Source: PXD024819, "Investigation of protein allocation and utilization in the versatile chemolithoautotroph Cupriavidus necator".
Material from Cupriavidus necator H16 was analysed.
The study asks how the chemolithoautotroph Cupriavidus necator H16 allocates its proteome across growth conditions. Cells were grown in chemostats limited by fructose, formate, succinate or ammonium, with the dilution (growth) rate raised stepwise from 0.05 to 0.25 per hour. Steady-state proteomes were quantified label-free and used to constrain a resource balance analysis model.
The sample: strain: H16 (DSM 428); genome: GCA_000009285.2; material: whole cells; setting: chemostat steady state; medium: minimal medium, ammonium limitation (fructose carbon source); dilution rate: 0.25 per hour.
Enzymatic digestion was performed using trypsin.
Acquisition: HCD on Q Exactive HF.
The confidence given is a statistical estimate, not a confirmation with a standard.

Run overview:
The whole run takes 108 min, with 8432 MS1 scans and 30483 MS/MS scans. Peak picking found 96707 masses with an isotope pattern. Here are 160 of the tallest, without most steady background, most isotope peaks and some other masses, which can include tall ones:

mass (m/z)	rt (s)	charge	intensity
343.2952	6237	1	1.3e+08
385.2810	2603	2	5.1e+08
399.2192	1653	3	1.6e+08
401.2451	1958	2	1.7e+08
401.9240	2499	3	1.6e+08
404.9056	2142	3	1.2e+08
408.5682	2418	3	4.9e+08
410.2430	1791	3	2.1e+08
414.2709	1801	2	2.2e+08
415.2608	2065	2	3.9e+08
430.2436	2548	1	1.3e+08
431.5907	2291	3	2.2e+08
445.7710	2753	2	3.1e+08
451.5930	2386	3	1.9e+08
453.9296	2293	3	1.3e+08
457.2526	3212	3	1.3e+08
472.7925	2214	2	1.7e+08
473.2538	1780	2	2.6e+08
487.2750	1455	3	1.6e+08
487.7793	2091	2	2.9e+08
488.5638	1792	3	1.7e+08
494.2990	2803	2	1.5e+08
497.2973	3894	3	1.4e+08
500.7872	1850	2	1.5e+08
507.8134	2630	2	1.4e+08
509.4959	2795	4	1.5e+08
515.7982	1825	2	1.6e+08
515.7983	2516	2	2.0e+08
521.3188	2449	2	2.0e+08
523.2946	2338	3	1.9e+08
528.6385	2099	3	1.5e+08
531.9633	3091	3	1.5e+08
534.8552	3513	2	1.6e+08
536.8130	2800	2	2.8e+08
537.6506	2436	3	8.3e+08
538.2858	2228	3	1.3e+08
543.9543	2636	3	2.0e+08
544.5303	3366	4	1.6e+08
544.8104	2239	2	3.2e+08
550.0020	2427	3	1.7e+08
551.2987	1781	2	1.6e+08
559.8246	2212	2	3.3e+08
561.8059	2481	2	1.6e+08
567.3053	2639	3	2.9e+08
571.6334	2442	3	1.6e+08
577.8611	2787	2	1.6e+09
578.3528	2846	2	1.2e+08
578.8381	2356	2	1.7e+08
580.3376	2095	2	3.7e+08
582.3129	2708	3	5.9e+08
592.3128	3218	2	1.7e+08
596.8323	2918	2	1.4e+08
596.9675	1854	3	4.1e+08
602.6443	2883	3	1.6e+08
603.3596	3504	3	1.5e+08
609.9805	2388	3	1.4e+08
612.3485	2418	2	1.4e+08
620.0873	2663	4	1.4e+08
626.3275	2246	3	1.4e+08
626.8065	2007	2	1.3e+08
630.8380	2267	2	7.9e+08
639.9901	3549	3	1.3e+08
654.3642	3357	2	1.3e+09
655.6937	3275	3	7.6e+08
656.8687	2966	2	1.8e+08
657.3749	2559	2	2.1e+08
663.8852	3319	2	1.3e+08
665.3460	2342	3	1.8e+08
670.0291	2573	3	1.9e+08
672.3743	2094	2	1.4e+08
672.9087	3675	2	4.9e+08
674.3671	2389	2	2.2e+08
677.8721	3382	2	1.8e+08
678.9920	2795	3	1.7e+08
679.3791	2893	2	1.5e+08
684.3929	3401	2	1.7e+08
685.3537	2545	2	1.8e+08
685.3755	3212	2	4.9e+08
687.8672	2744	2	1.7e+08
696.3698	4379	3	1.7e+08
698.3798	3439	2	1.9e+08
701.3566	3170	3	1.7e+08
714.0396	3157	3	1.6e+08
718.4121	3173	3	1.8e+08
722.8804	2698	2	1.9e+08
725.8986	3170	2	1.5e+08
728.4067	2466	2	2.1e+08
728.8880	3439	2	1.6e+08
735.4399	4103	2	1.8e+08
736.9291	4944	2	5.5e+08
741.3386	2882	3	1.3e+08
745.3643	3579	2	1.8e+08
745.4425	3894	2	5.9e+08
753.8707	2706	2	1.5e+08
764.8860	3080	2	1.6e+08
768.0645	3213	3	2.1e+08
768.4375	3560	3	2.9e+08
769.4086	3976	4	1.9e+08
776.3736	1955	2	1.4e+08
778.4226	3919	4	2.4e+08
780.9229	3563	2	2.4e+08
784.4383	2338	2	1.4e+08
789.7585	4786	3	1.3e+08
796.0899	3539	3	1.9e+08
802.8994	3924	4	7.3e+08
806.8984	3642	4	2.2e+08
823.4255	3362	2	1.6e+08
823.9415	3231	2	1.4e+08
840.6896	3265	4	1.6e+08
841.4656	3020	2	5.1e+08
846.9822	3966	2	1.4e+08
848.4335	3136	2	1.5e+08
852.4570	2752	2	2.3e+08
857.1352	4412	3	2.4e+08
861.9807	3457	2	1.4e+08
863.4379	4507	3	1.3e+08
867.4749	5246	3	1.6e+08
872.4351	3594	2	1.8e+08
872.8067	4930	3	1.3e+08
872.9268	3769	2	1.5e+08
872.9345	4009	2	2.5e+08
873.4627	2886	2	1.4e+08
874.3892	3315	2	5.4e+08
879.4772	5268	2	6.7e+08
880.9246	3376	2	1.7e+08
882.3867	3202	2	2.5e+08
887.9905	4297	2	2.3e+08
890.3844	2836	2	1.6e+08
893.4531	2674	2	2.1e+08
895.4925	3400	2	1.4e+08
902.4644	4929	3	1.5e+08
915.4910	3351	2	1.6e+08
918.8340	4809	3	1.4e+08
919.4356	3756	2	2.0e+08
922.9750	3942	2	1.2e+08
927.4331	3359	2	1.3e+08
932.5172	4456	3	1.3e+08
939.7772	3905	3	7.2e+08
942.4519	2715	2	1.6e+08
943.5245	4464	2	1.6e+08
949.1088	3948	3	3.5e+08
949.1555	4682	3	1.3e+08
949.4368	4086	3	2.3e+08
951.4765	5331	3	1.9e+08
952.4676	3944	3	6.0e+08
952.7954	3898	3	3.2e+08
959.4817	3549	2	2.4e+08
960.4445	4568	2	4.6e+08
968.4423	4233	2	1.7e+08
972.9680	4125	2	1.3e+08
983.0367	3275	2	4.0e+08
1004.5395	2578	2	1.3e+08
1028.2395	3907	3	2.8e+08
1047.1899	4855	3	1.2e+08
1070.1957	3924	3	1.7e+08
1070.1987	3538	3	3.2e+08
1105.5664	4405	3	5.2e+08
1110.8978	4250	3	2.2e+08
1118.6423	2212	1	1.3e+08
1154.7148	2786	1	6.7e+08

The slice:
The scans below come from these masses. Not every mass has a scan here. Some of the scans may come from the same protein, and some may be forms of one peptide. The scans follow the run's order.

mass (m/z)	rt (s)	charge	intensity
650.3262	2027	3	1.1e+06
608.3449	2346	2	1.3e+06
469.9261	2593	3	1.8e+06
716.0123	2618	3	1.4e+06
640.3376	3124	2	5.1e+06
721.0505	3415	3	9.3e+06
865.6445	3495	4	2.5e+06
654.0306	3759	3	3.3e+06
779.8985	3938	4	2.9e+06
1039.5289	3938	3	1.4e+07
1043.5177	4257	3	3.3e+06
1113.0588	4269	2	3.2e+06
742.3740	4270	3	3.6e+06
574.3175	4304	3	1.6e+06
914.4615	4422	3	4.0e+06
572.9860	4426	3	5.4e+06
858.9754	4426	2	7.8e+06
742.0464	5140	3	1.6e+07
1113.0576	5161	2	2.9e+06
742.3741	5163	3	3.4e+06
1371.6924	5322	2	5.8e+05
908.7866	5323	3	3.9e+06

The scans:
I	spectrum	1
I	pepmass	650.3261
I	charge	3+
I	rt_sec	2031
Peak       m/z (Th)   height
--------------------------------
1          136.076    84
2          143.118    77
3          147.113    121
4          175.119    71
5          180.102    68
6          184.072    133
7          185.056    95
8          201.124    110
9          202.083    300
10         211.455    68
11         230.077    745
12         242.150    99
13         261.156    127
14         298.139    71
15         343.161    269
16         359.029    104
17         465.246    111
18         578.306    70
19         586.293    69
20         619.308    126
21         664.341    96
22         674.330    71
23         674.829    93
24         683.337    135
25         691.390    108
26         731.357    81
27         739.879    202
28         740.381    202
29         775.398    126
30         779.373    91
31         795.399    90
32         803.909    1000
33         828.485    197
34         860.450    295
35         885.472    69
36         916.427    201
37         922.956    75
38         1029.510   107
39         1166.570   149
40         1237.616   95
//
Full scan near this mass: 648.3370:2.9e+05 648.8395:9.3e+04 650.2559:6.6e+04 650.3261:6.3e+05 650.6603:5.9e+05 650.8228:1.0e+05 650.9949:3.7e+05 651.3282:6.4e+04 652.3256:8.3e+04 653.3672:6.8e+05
Fragment annotation:
147.113 y1 +K
261.156 y2 +N
465.246 y4 +GF
664.341 y6 +AQ
779.373 y7 +D
916.427 y8 +H
1029.510 y9 +L
1166.570 y10 +H
1237.616 y11 +A
619.308 y11^2+
683.337 y12^2+ +Q
739.879 y13^2+ +I
775.398 y14^2+ +A
803.909 y15^2+ +G
860.450 y16^2+ +I
230.077 b2 +ND
343.161 b3 +I
674.330 y12-18^2+
674.829 y12-17^2+
795.399 y15-17^2+
202.083 a2
242.150 internal-IQ
740.381 y13^2+ isotope
Interpretation: NDIGAIQAHLHDAQGFNK (0.99)
Source protein: Transcription antitermination protein NusB (nusB, Q0K7T8)

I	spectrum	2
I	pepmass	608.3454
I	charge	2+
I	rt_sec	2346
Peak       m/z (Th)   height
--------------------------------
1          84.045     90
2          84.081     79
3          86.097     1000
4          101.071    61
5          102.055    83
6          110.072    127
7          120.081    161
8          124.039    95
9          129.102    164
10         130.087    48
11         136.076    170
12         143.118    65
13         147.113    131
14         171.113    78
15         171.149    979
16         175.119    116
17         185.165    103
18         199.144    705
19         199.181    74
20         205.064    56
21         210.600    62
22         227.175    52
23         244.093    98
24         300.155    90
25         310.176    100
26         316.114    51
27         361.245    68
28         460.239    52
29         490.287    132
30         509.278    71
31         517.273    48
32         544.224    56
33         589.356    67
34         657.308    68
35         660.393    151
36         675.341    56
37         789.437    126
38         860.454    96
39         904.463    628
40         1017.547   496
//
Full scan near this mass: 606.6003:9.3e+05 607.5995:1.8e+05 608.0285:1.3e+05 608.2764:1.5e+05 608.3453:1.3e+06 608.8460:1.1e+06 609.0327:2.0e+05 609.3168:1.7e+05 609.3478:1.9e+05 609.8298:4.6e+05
Fragment annotation:
147.113 y1 +K
361.245 y3 +LT
490.287 y4 +E
589.356 y5 +V
660.393 y6 +A
789.437 y7 +E
904.463 y8 +N(deam)
1017.547 y9 +I
509.278 y9^2+
199.144 b2 +VV
129.102 y1-18
130.087 y1-17
171.149 a2
143.118 internal-AV-28
171.113 internal-AV
300.155 internal-EAV
316.114 internal-N(deam)EA
84.045 imm. E-18
84.081 imm. K-17
86.097 imm. L/I
102.055 imm. E
Interpretation: VVIN(deam)EAVELTK (0.99)
Source protein: Transcription antitermination protein NusB (nusB, Q0K7T8)

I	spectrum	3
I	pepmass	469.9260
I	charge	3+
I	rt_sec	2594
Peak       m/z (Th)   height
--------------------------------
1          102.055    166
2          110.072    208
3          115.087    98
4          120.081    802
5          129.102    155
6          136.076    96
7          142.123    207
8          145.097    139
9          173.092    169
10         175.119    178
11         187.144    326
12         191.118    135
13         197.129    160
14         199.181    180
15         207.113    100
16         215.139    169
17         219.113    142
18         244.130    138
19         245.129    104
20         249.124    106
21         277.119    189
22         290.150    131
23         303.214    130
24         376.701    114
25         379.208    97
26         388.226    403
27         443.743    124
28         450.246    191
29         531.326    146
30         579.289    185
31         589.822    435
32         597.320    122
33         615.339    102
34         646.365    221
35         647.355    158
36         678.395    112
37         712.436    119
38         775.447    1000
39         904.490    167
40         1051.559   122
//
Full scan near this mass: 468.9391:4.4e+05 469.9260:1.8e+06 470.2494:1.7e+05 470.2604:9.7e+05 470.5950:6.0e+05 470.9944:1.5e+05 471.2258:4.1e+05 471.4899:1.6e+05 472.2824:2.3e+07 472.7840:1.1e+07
Fragment annotation:
303.214 y2 +RK
531.326 y4 +LD
678.395 y5 +F
775.447 y6 +P
388.226 y6^2+
904.490 y7 +E
1051.559 y8 +F
597.320 y10^2+ +AA
215.139 b2 +LT
129.102 y1-18
443.743 y7-18^2+
197.129 b2-18
187.144 a2
145.097 internal-TA-28
173.092 internal-TA
191.118 internal-AF-28
219.113 internal-AF
244.130 internal-TAA
245.129 internal-PF
249.124 internal-FE-28
277.119 internal-FE
290.150 internal-AAF
102.055 imm. E
120.081 imm. F
Interpretation: LTAAFEPFLDRK (0.99)
Source protein: Transcription antitermination protein NusB (nusB, Q0K7T8)

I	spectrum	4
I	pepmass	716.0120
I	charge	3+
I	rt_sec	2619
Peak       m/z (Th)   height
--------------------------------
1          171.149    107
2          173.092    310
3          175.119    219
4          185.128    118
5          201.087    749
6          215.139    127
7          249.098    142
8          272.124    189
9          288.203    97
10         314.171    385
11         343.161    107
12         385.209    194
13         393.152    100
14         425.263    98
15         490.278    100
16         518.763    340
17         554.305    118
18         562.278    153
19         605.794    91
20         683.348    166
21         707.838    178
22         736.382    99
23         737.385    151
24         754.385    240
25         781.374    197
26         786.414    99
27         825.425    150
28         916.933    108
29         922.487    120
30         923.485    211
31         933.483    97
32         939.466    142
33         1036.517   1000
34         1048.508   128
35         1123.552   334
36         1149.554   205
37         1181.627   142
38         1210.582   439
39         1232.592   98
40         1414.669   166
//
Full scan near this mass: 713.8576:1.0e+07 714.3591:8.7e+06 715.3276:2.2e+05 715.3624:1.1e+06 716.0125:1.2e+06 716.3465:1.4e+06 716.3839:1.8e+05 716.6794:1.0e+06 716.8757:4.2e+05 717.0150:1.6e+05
Fragment annotation:
175.119 y1 +R
288.203 y2 +L
425.263 y3 +H
554.305 y4 +E
683.348 y5 +E
754.385 y6 +A
825.425 y7 +A
939.466 y8 +N
1036.517 y9 +P
518.763 y9^2+
1123.552 y10 +S
562.278 y10^2+
1210.582 y11 +S
605.794 y11^2+
1414.669 y13 +GF
707.838 y13^2+
781.374 y14^2+ +F
916.933 y17^2+ +AAE
201.087 b2 +AE
314.171 b3 +I
385.209 b4 +A
173.092 a2
185.128 internal-IA
272.124 internal-AAE
Interpretation: AEIAAEFGFSSPNAAEEHLR (0.99)
Source protein: LexA repressor (lexA, Q0K9E3)

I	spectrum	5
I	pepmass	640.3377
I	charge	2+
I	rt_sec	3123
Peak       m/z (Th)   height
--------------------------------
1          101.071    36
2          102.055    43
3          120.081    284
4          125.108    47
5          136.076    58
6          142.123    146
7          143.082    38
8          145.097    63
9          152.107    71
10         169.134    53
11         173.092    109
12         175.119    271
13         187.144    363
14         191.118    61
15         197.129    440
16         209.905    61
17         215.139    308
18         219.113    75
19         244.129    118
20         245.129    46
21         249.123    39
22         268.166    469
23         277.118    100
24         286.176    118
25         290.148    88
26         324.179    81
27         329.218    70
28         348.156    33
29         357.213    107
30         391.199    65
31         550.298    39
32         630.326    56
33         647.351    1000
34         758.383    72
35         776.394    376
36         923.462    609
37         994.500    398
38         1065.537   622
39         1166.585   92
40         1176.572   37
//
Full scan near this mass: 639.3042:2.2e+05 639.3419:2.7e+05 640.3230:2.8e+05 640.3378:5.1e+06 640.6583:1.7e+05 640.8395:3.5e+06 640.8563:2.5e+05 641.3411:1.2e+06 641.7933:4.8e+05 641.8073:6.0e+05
Relative to scan 3, this peptide measures about 128.10 Da lighter. The peaks in common include scan 3's b2. Shifted by that mass, divided by the ion's charge: scan 3's y2 to 175.119 (y1 here), y5 to 550.298 (y4 here), y6 to 647.351 (y5 here), y6^2+ to 324.179 (y5^2+ here), y7 to 776.394 (y6 here).
Fragment annotation:
175.119 y1 +R
290.148 y2 +D
550.298 y4 +FL
647.351 y5 +P
324.179 y5^2+
776.394 y6 +E
923.462 y7 +F
994.500 y8 +A
1065.537 y9 +A
1166.585 y10 +T
215.139 b2 +LT
286.176 b3 +A
357.213 b4 +A
630.326 y5-17
758.383 y6-18
197.129 b2-18
268.166 b3-18
187.144 a2
329.218 a4
143.082 internal-AA
145.097 internal-TA-28
173.092 internal-TA
191.118 internal-AF-28
219.113 internal-AF
244.129 internal-TAA
245.129 internal-PF
249.123 internal-FE-28
277.118 internal-FE
348.156 internal-AFE
391.199 internal-TAAF
102.055 imm. E
120.081 imm. F
Interpretation: LTAAFEPFLDR (0.99)
Source protein: Transcription antitermination protein NusB (nusB, Q0K7T8)

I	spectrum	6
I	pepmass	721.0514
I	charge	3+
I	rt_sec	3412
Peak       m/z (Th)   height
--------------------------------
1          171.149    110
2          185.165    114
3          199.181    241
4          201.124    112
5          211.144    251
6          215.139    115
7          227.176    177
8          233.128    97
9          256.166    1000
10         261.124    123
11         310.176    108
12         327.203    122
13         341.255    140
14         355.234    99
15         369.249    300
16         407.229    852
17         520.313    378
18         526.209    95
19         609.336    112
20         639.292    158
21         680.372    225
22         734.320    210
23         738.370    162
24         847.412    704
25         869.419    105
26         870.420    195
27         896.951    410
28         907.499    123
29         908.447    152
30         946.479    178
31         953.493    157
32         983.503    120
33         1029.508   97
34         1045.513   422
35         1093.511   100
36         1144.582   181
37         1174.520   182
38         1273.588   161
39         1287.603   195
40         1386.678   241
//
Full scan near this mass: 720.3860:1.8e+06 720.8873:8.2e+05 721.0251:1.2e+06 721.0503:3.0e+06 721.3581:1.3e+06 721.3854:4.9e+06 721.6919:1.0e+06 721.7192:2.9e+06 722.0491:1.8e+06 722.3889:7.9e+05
Fragment annotation:
310.176 y2 +YK
407.229 y3 +P
520.313 y4 +I
908.447 y7 +C(cam)LD
1045.513 y8 +H
1144.582 y9 +V
847.412 y14^2+
896.951 y15^2+ +V
953.493 y16^2+ +L
256.166 b3 +AAL
369.249 b4 +L
341.255 a4
199.181 internal-LL-28
211.144 internal-IP
227.176 internal-LL
233.128 internal-PY-28
261.124 internal-PY
526.209 internal-HC(cam)LD
Interpretation: AALLVGSYELVHC(cam)LDIPYK (0.99)
Source protein: Transcription antitermination protein NusB (nusB, Q0K7T8)
Probable second peptide in the scan: VVQLGDEVEVM(ox)VLDIDEDK (3+, m/z 721.02): b3 327.203, y6 734.320, y8 946.479, y9 1093.511

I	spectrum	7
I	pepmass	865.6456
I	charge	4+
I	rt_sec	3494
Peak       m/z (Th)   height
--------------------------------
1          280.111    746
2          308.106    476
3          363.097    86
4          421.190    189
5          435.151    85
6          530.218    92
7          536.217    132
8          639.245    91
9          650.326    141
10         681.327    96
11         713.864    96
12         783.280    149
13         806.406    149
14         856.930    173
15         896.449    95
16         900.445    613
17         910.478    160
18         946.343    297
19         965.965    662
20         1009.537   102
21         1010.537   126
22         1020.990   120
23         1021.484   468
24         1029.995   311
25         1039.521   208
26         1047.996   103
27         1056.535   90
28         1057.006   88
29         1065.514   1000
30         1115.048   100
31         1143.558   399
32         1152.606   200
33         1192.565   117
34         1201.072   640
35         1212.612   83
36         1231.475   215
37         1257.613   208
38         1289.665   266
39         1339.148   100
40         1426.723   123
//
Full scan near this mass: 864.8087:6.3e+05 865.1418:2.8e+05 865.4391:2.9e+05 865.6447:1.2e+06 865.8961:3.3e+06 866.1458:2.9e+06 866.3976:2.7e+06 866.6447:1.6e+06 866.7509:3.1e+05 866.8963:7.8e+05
Fragment annotation:
650.326 y5
910.478 y7 +FL
1039.521 y8 +E
1152.606 y9 +L
1289.665 y10 +H
1426.723 y11 +H
713.864 y11^2+
806.406 y13^2+ +GQ
856.930 y14^2+ +T
900.445 y15^2+ +S
965.965 y16^2+ +M
1029.995 y17^2+ +Q
1065.514 y18^2+ +A
1115.048 y19^2+ +V
1143.558 y20^2+ +G
1201.072 y21^2+ +D
1257.613 y22^2+ +I
1339.148 y23^2+ +Y
308.106 b2 +C(cam)F
421.190 b3 +I
536.217 b4 +D
783.280 b6 +SC(cam)
946.343 b7 +Y
1231.475 b10 +IDG
1020.990 y17-18^2+
1021.484 y17-17^2+
1057.006 y18-17^2+
1192.565 y21-17^2+
280.111 a2
363.097 internal-DSC(cam)
Interpretation: C(cam)FIDSC(cam)YIDGVAQMSTGQHHLEFLFEQAR (0.99)
Source protein: Beta protein (H16_A0011, Q0KFQ8)

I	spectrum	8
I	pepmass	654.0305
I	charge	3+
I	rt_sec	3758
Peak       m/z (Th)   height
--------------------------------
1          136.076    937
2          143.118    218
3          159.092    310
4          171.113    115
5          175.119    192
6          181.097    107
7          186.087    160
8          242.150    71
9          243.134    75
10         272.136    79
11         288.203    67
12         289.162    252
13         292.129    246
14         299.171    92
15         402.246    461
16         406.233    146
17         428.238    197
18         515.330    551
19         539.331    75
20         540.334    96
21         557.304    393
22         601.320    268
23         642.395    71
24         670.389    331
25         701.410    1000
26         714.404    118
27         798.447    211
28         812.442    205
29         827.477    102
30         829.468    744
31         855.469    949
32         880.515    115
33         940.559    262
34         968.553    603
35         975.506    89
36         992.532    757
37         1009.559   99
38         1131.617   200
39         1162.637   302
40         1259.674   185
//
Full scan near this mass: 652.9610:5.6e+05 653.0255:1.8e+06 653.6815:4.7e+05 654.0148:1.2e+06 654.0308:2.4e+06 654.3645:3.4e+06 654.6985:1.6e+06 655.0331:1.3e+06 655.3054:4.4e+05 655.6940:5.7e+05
Fragment annotation:
175.119 y1 +R
289.162 y2 +N
402.246 y3 +L
515.330 y4 +L
701.410 y5 +W
829.468 y6 +Q
992.532 y7 +Y
1162.637 y9 +GL
557.304 b5
670.389 b6 +L
798.447 b7 +Q
855.469 b8 +G
428.238 b8^2+
968.553 b9 +L
1131.617 b10 +Y
1259.674 b11 +Q
272.136 y2-17
812.442 y6-17
975.506 y7-17
642.395 a6
827.477 a8
940.559 a9
143.118 internal-GL-28
171.113 internal-GL
186.087 internal-QG
242.150 internal-LQ
243.134 internal-EL
292.129 internal-YQ
299.171 internal-LQG
136.076 imm. Y
159.092 imm. W
Interpretation: SRELALQGLYQWLLNR (0.99)
Source protein: Transcription antitermination protein NusB (nusB, Q0K7T8)

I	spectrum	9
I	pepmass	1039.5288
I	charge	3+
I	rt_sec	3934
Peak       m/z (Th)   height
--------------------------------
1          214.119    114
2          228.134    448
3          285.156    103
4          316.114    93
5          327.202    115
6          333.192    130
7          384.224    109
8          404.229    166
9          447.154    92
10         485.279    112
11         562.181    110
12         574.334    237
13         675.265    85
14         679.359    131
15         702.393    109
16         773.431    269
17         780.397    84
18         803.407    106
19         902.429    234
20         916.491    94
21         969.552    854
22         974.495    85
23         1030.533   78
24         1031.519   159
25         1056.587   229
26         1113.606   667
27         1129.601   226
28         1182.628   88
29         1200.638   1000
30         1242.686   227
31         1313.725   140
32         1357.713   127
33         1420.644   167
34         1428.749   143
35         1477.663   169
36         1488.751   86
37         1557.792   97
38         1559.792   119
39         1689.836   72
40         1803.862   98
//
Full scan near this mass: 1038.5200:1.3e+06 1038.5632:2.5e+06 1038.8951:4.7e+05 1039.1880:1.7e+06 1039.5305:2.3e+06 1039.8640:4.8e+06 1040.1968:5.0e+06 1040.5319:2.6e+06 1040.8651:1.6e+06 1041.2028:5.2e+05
Fragment annotation:
333.192 y2 +WK
404.229 y3 +A
574.334 y5 +GL
702.393 y6 +Q
773.431 y7 +A
969.552 y9 +PV
485.279 y9^2+
1056.587 y10 +S
1113.606 y11 +G
1200.638 y12 +S
1313.725 y13 +I
1428.749 y14 +D
1557.792 y15 +E
228.134 b2 +LN
327.202 b3 +V
384.224 b4 +G
780.397 b8
1030.533 b10 +HL
1129.601 b11 +V
1242.686 b12 +I
1357.713 b13 +D
679.359 b13^2+
1488.751 b14 +M
1559.792 b15 +A
1803.862 b17 +ED
902.429 b17^2+
1182.628 y12-18
214.119 internal-NV
316.114 internal-AED
447.154 internal-DMAE
Interpretation: LNVGPPDSHLVIDMAEDISGSPVAQGLAWK (0.99)
Source protein: Beta protein (H16_A0011, Q0KFQ8)

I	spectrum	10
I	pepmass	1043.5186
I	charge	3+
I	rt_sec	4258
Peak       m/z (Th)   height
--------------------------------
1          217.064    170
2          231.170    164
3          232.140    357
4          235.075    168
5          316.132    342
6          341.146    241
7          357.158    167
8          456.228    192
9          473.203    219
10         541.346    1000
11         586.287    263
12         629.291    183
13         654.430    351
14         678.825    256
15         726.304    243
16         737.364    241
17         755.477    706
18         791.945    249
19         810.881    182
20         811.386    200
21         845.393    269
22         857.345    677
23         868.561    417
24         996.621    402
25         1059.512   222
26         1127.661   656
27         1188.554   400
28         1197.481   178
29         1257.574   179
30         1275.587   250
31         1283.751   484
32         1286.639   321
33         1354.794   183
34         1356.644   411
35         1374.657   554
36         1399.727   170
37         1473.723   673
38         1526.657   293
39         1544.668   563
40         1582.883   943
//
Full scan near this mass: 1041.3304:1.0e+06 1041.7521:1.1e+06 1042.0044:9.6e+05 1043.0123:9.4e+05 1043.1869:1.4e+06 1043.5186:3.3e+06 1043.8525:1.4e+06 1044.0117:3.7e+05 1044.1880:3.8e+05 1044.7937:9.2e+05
Fragment annotation:
232.140 y2 +GR
541.346 y5 +PLV
654.430 y6 +L
755.477 y7 +T
868.561 y8 +L
996.621 y9 +Q
1127.661 y10 +M
1283.751 y12 +GV
1354.794 y13 +A
1582.883 y15 +PM
791.945 y15^2+
726.304 b7
857.345 b8 +M
1197.481 b11 +PDQ
1544.668 b14 +FSL
1526.657 b14-18
341.146 internal-PDQ
357.158 internal-PMAG
456.228 internal-PMAGV
Interpretation: VAHSDSEMPDQFSLPMAGVMQLTLPLVGR isolated at M+2 (0.90)
Source protein: LexA repressor (lexA, Q0K9E3)

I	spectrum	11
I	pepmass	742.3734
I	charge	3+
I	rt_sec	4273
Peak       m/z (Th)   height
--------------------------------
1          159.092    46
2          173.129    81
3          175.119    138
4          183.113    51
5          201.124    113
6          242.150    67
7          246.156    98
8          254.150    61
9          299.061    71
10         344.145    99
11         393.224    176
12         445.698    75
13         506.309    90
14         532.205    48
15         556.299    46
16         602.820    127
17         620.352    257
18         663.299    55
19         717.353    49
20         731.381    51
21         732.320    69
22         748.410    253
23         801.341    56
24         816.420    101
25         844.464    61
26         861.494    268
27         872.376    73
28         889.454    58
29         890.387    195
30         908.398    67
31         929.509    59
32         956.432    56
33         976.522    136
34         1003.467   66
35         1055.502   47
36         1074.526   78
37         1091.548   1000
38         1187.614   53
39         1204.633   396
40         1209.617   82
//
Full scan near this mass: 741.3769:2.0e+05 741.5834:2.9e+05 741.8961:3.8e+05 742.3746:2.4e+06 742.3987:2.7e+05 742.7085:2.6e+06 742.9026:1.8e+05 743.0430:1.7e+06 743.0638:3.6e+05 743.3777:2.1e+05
Fragment annotation:
175.119 y1 +R
246.156 y2 +A
393.224 y3 +F
506.309 y4 +L
620.352 y5 +N
748.410 y6 +Q
861.494 y7 +L
976.522 y8 +D
1091.548 y9 +N(deam)
1204.633 y10 +L
602.820 y10^2+
201.124 b2 +LS
663.299 b6
908.398 b9 +SAS
731.381 y6-17
844.464 y7-17
1074.526 y9-17
1187.614 y10-17
183.113 b2-18
254.150 b3-18
732.320 b7-18
890.387 b9-18
1003.467 b10-18
173.129 a2
242.150 internal-LQ
344.145 internal-LN(deam)D
Interpretation: LSAEDFSASILN(deam)DLQNLFAR (0.99)
Source protein: Beta protein (H16_A0011, Q0KFQ8)

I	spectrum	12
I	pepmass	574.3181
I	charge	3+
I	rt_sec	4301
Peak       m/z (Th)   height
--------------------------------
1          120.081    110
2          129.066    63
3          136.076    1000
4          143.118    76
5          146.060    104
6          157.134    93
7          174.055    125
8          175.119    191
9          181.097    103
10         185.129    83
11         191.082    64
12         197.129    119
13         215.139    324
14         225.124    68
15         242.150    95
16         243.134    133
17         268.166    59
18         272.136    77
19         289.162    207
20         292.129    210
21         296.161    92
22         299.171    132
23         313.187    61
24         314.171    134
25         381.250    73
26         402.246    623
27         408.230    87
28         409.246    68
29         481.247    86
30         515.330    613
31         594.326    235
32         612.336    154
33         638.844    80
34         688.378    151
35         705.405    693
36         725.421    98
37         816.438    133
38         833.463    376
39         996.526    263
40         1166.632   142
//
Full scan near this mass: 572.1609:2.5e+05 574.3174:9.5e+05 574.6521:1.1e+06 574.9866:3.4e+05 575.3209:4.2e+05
Relative to scan 8, this peptide measures about 239.14 Da lighter. Recurring here: that scan's y1, y2, y3 and y4.
Fragment annotation:
175.119 y1 +R
289.162 y2 +N
402.246 y3 +L
515.330 y4 +L
705.405 y5 +W(kyn)
833.463 y6 +Q
996.526 y7 +Y
1166.632 y9 +GL
243.134 b2 +EL
314.171 b3 +A
612.336 b6 +LQG
725.421 b7 +L
272.136 y2-17
688.378 y5-17
816.438 y6-17
225.124 b2-18
296.161 b3-18
409.246 b4-18
594.326 b6-18
215.139 a2
157.134 internal-LA-28
185.129 internal-LA
242.150 internal-LQ
292.129 internal-YQ
299.171 internal-LQG
313.187 internal-ALQ
136.076 imm. Y
Interpretation: ELALQGLYQW(kyn)LLNR (0.90)
Source protein: Transcription antitermination protein NusB (nusB, Q0K7T8)

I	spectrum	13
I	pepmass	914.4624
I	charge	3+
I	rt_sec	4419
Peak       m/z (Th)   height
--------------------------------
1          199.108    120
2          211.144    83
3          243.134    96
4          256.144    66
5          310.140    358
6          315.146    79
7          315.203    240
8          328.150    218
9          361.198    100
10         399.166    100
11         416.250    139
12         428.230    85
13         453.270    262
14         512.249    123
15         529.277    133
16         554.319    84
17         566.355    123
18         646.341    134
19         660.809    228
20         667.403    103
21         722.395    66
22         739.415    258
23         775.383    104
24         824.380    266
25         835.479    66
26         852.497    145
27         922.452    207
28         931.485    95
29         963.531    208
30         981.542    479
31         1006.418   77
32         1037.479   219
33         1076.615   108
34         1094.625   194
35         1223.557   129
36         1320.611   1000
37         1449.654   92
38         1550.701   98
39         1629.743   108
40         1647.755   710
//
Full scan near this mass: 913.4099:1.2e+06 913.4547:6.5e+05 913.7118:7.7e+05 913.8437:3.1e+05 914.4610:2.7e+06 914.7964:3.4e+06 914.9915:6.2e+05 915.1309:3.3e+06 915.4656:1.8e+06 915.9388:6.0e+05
Fragment annotation:
315.203 y3 +PAK
416.250 y4 +T
646.341 y6 +TE
775.383 y7 +E
922.452 y8 +F
1037.479 y9 +D
1223.557 y10 +W
1320.611 y11 +P
660.809 y11^2+
1449.654 y12 +E
1550.701 y13 +T
1647.755 y14 +P
824.380 y14^2+
315.146 b2 +QW
428.230 b3 +I
529.277 b4 +T
739.415 b6 +PL
852.497 b7 +L
981.542 b8 +E
1094.625 b9 +I
1629.743 y14-18
512.249 b4-17
835.479 b7-17
963.531 b8-18
1076.615 b9-18
199.108 internal-TP
211.144 internal-PL
243.134 internal-LE
310.140 internal-PTE-18
328.150 internal-PTE
399.166 internal-PWD
453.270 internal-PLLE
566.355 internal-PLLEI
Interpretation: QWITPLLEIPTEPWDFETETPAK (0.99)
Source protein: Beta protein (H16_A0011, Q0KFQ8)

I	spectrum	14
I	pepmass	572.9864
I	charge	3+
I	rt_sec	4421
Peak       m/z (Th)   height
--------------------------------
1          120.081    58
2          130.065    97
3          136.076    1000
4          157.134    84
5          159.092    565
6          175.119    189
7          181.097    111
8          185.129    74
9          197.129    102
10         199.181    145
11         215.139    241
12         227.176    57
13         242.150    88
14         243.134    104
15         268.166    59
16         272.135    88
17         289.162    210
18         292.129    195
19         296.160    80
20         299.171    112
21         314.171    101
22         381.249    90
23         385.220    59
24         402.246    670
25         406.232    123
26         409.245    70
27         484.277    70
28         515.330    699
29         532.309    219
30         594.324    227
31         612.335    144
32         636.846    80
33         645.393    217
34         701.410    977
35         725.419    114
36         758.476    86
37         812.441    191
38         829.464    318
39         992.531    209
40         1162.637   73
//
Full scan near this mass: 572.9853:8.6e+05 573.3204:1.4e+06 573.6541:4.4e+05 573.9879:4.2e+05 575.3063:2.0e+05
Compared with scan 12, this peptide measures about 4.00 Da lighter. The peaks in common include that scan's b2, b3, b6, b7, y1, y2, y3 and y4. Moved by the same mass: scan 12's y5 to 701.410, y6 to 829.464, y7 to 992.531, y9 to 1162.637.
Fragment annotation:
175.119 y1 +R
289.162 y2 +N
402.246 y3 +L
515.330 y4 +L
701.410 y5 +W
829.464 y6 +Q
992.531 y7 +Y
1162.637 y9 +GL
243.134 b2 +EL
314.171 b3 +A
612.335 b6 +LQG
725.419 b7 +L
272.135 y2-17
385.220 y3-17
812.441 y6-17
296.160 b3-18
409.245 b4-18
594.324 b6-18
215.139 a2
157.134 internal-LA-28
185.129 internal-LA
199.181 internal-LL-28
227.176 internal-LL
242.150 internal-LQ
292.129 internal-YQ
299.171 internal-LQG
136.076 imm. Y
159.092 imm. W
Interpretation: ELALQGLYQWLLNR (0.99)
Source protein: Transcription antitermination protein NusB (nusB, Q0K7T8)

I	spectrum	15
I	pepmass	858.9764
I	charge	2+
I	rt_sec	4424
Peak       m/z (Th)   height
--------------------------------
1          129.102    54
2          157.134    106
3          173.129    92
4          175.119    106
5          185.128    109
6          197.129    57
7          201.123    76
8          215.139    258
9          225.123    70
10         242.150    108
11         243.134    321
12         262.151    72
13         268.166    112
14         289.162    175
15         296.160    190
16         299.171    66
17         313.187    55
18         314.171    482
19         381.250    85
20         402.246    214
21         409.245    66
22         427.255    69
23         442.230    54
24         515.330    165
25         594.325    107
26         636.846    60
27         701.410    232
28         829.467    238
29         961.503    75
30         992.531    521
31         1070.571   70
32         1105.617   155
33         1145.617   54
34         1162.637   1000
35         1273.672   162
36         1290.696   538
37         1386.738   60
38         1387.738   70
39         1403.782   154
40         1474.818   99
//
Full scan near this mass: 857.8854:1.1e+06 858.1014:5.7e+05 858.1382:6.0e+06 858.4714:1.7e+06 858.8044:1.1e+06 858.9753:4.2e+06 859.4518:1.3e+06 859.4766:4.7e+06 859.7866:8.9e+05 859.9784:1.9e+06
The same neutral mass as scan 14, in a different charge state and at about the same time. The peaks in common include that scan's y1, y2, y3, y4, y5, y6, y7 and y9.
Fragment annotation:
175.119 y1 +R
289.162 y2 +N
402.246 y3 +L
515.330 y4 +L
701.410 y5 +W
829.467 y6 +Q
992.531 y7 +Y
1105.617 y8 +L
1162.637 y9 +G
1290.696 y10 +Q
1403.782 y11 +L
1474.818 y12 +A
243.134 b2 +EL
314.171 b3 +A
427.255 b4 +L
1145.617 y9-17
1273.672 y10-17
225.123 b2-18
296.160 b3-18
409.245 b4-18
594.325 b6-18
215.139 a2
157.134 internal-LA-28
185.128 internal-LA
242.150 internal-LQ
299.171 internal-LQG
313.187 internal-ALQ
Interpretation: ELALQGLYQWLLNR (0.99)
Source protein: Transcription antitermination protein NusB (nusB, Q0K7T8)

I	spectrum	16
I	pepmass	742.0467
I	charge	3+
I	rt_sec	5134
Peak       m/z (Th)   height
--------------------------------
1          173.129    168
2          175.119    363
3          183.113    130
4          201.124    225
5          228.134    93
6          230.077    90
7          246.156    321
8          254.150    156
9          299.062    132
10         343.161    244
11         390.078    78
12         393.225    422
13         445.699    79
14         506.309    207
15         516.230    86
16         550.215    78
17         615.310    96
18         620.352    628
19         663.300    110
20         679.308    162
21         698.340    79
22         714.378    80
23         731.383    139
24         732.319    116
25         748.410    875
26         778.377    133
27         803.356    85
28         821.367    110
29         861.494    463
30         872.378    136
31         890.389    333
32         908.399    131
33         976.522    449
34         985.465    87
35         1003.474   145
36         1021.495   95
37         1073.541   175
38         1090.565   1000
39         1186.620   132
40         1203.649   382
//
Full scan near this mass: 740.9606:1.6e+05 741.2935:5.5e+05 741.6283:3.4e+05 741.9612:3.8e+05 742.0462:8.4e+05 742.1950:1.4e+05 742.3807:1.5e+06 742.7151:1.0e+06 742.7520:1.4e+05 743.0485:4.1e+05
Relative to scan 11, this peptide measures about 0.98 Da lighter. Recurring here: scan 11's y1, y2, y3, y4, y5, y6, y7 and y8. Shifted by that mass: scan 11's y9 to 1090.565, y10 to 1203.649.
Fragment annotation:
175.119 y1 +R
246.156 y2 +A
393.225 y3 +F
506.309 y4 +L
620.352 y5 +N
748.410 y6 +Q
861.494 y7 +L
976.522 y8 +D
1090.565 y9 +N
1203.649 y10 +L
201.124 b2 +LS
516.230 b5 +AED
663.300 b6 +F
821.367 b8 +SA
908.399 b9 +S
731.383 y6-17
1073.541 y9-17
1186.620 y10-17
183.113 b2-18
254.150 b3-18
732.319 b7-18
803.356 b8-18
890.389 b9-18
1003.474 b10-18
173.129 a2
228.134 internal-LN
230.077 internal-ND
343.161 internal-LND
Interpretation: LSAEDFSASILNDLQNLFAR (0.99)
Source protein: Beta protein (H16_A0011, Q0KFQ8)

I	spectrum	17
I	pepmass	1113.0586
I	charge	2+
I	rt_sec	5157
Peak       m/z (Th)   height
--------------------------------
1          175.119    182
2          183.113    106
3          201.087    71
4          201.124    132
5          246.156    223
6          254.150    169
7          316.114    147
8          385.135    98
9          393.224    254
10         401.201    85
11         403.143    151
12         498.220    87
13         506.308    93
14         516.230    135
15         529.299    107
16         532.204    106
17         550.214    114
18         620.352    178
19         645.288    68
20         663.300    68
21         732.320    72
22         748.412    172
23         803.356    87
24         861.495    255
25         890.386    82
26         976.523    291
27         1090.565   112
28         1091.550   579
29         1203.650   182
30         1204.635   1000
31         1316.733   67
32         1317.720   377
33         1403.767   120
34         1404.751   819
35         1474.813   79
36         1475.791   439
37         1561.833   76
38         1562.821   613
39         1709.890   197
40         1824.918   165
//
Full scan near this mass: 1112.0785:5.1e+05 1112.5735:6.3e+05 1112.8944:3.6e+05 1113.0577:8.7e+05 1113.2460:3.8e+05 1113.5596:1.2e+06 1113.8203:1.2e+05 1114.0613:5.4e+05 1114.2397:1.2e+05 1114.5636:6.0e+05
The same neutral mass as scan 11, in a different charge state, but 15 min later. Shared peaks include scan 11's y3, y4, y5, y6, y7, y8, y9 and y10.
Fragment annotation:
175.119 y1 +R
246.156 y2 +A
393.224 y3 +F
506.308 y4 +L
620.352 y5 +N
748.412 y6 +Q
861.495 y7 +L
976.523 y8 +D
1091.550 y9 +N(deam)
1204.635 y10 +L
1317.720 y11 +I
1404.751 y12 +S
1475.791 y13 +A
1562.821 y14 +S
1709.890 y15 +F
1824.918 y16 +D
201.124 b2 +LS
401.201 b4 +AE
516.230 b5 +D
663.300 b6 +F
183.113 b2-18
254.150 b3-18
498.220 b5-18
645.288 b6-18
732.320 b7-18
803.356 b8-18
890.386 b9-18
201.087 internal-AE
316.114 internal-AED
Interpretation: LSAEDFSASILN(deam)DLQNLFAR (0.99)
Source protein: Beta protein (H16_A0011, Q0KFQ8)

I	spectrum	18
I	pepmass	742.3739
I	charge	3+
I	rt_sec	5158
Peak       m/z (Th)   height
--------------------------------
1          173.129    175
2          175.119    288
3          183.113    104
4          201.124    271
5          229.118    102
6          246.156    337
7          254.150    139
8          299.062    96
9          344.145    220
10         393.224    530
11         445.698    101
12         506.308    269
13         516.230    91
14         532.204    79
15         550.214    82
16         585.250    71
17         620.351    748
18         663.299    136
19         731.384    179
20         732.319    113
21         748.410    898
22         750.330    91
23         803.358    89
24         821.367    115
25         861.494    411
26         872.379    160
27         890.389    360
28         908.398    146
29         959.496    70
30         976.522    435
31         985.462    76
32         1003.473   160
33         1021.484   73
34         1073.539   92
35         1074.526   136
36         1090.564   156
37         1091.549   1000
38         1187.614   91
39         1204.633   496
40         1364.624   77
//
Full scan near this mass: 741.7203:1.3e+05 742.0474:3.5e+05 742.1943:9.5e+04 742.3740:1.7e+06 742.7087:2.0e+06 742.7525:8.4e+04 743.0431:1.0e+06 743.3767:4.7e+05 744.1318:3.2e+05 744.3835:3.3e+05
The same precursor as scan 11, but 15 min later. Recurring here: scan 11's y3, y4, y5, y6, y7, y8, y9 and y10.
Fragment annotation:
175.119 y1 +R
246.156 y2 +A
393.224 y3 +F
506.308 y4 +L
620.351 y5 +N
748.410 y6 +Q
861.494 y7 +L
976.522 y8 +D
1091.549 y9 +N(deam)
1204.633 y10 +L
201.124 b2 +LS
516.230 b5 +AED
663.299 b6 +F
750.330 b7 +S
821.367 b8 +A
908.398 b9 +S
1021.484 b10 +I
1364.624 b13 +LN(deam)D
731.384 y6-17
959.496 y8-17
1073.539 y9-18
1074.526 y9-17
1187.614 y10-17
183.113 b2-18
254.150 b3-18
732.319 b7-18
803.358 b8-18
890.389 b9-18
1003.473 b10-18
173.129 a2
229.118 internal-LN(deam)
344.145 internal-LN(deam)D
Interpretation: LSAEDFSASILN(deam)DLQNLFAR (0.98)
Source protein: Beta protein (H16_A0011, Q0KFQ8)

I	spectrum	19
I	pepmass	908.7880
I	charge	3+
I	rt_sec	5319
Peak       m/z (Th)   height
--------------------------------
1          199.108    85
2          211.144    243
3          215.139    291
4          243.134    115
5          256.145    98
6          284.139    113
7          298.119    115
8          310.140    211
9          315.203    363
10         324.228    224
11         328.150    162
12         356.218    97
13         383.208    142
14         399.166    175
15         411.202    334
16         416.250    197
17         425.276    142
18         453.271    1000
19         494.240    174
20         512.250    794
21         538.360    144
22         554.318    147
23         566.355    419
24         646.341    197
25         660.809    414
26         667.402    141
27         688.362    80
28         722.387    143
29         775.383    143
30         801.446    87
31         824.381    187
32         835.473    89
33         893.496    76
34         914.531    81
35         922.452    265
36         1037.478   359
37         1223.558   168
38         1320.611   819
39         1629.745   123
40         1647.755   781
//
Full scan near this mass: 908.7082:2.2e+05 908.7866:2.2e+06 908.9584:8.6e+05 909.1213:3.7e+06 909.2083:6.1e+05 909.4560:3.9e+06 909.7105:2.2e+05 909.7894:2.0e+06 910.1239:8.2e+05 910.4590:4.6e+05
Against scan 13, the neutral mass is about 17.02 Da lighter. Recurring here: that scan's y7, y8, y9, y10, y11, y11^2+, y14 and y14^2+. Shifted by that mass: that scan's b2 to 298.119, b3 to 411.202, b4 to 512.250, b6 to 722.387, b7 to 835.473.
Fragment annotation:
315.203 y3 +PAK
416.250 y4 +T
646.341 y6 +TE
775.383 y7 +E
922.452 y8 +F
1037.478 y9 +D
1223.558 y10 +W
1320.611 y11 +P
660.809 y11^2+
1647.755 y14 +PTE
824.381 y14^2+
298.119 b2 +(pyro)-QW
411.202 b3 +I
512.250 b4 +T
722.387 b6 +PL
835.473 b7 +L
1629.745 y14-18
494.240 b4-18
383.208 a3
199.108 internal-TP
211.144 internal-PL
215.139 internal-IT
243.134 internal-LE
256.145 internal-PW-28
284.139 internal-PW
310.140 internal-PTE-18
324.228 internal-PLL
328.150 internal-PTE
356.218 internal-LLE
399.166 internal-PWD
425.276 internal-ITPL
453.271 internal-PLLE
566.355 internal-PLLEI
Interpretation: (pyro)-QWITPLLEIPTEPWDFETETPAK (0.99)
Source protein: Beta protein (H16_A0011, Q0KFQ8)

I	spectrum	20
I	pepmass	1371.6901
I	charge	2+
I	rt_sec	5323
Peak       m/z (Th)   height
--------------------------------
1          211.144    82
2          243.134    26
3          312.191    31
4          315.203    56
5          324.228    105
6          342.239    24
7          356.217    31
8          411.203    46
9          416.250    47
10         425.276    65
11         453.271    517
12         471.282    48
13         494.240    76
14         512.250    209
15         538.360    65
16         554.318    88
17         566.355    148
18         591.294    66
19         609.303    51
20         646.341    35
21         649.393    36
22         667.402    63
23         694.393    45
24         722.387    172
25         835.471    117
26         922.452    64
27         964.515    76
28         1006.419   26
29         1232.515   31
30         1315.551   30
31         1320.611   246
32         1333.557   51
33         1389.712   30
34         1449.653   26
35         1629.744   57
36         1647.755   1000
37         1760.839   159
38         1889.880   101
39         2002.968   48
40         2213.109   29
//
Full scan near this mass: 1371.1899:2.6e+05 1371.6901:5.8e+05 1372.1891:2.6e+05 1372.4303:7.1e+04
Fragment annotation:
315.203 y3 +PAK
416.250 y4 +T
646.341 y6 +TE
922.452 y8 +FE
1320.611 y11 +PWD
1449.653 y12 +E
1647.755 y14 +PT
1760.839 y15 +I
1889.880 y16 +E
2002.968 y17 +L
2213.109 y19 +PL
1629.744 y14-18
411.203 b3-17
512.250 b4-17
609.303 b5-17
722.387 b6-17
835.471 b7-17
964.515 b8-17
211.144 internal-PL
243.134 internal-LE
312.191 internal-ITP
324.228 internal-PLL
356.217 internal-LLE
425.276 internal-ITPL
453.271 internal-PLLE
566.355 internal-PLLEI
Interpretation: QWITPLLEIPTEPWDFETETPAK isolated at M+1 (0.98)
Source protein: Beta protein (H16_A0011, Q0KFQ8)

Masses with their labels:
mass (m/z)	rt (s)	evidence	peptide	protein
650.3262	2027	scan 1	NDIGAIQAHLHDAQGFNK	nusB
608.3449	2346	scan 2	VVIN(deam)EAVELTK	nusB
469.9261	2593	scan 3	LTAAFEPFLDRK	nusB
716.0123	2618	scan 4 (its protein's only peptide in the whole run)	AEIAAEFGFSSPNAAEEHLR	lexA (rests on one peptide)
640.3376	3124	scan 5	LTAAFEPFLDR	nusB
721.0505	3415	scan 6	AALLVGSYELVHC(cam)LDIPYK	nusB
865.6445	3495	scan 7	C(cam)FIDSC(cam)YIDGVAQMSTGQHHLEFLFEQAR	Beta protein (Q0KFQ8)
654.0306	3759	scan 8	SRELALQGLYQWLLNR	nusB
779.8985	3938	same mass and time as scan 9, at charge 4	LNVGPPDSHLVIDMAEDISGSPVAQGLAWK	Beta protein (Q0KFQ8)
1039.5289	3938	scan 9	LNVGPPDSHLVIDMAEDISGSPVAQGLAWK	Beta protein (Q0KFQ8)
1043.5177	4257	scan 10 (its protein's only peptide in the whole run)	VAHSDSEMPDQFSLPMAGVMQLTLPLVGR isolated at M+2	lexA (rests on one peptide)
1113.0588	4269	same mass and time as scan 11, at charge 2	LSAEDFSASILN(deam)DLQNLFAR	Beta protein (Q0KFQ8)
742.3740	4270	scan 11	LSAEDFSASILN(deam)DLQNLFAR	Beta protein (Q0KFQ8)
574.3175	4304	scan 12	ELALQGLYQW(kyn)LLNR	nusB
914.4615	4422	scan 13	QWITPLLEIPTEPWDFETETPAK	Beta protein (Q0KFQ8)
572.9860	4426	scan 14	ELALQGLYQWLLNR	nusB
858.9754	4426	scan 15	ELALQGLYQWLLNR	nusB
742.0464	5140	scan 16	LSAEDFSASILNDLQNLFAR	Beta protein (Q0KFQ8)
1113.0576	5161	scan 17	LSAEDFSASILN(deam)DLQNLFAR	Beta protein (Q0KFQ8)
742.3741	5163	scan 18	LSAEDFSASILN(deam)DLQNLFAR	Beta protein (Q0KFQ8)
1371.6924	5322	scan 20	QWITPLLEIPTEPWDFETETPAK isolated at M+1	Beta protein (Q0KFQ8)
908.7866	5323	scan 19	(pyro)-QWITPLLEIPTEPWDFETETPAK	Beta protein (Q0KFQ8)

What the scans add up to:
- Scans 1, 2, 3, 5, 6, 8, 12, 14 and 15: 7 peptides of Transcription antitermination protein NusB (nusB, Q0K7T8). These scans cover residues 38-71, 91-102 and 112-141 of its 172 residues.
- Scans 4 and 10: 2 peptides of LexA repressor (lexA, Q0K9E3). These scans cover residues 29-48 and 70-98 of its 217 residues.
- Scans 7, 9, 11, 13, 16, 17, 18, 19 and 20: 4 peptides of Beta protein (H16_A0011, Q0KFQ8). These scans cover residues 76-98, 120-148 and 185-234 of its 411 residues.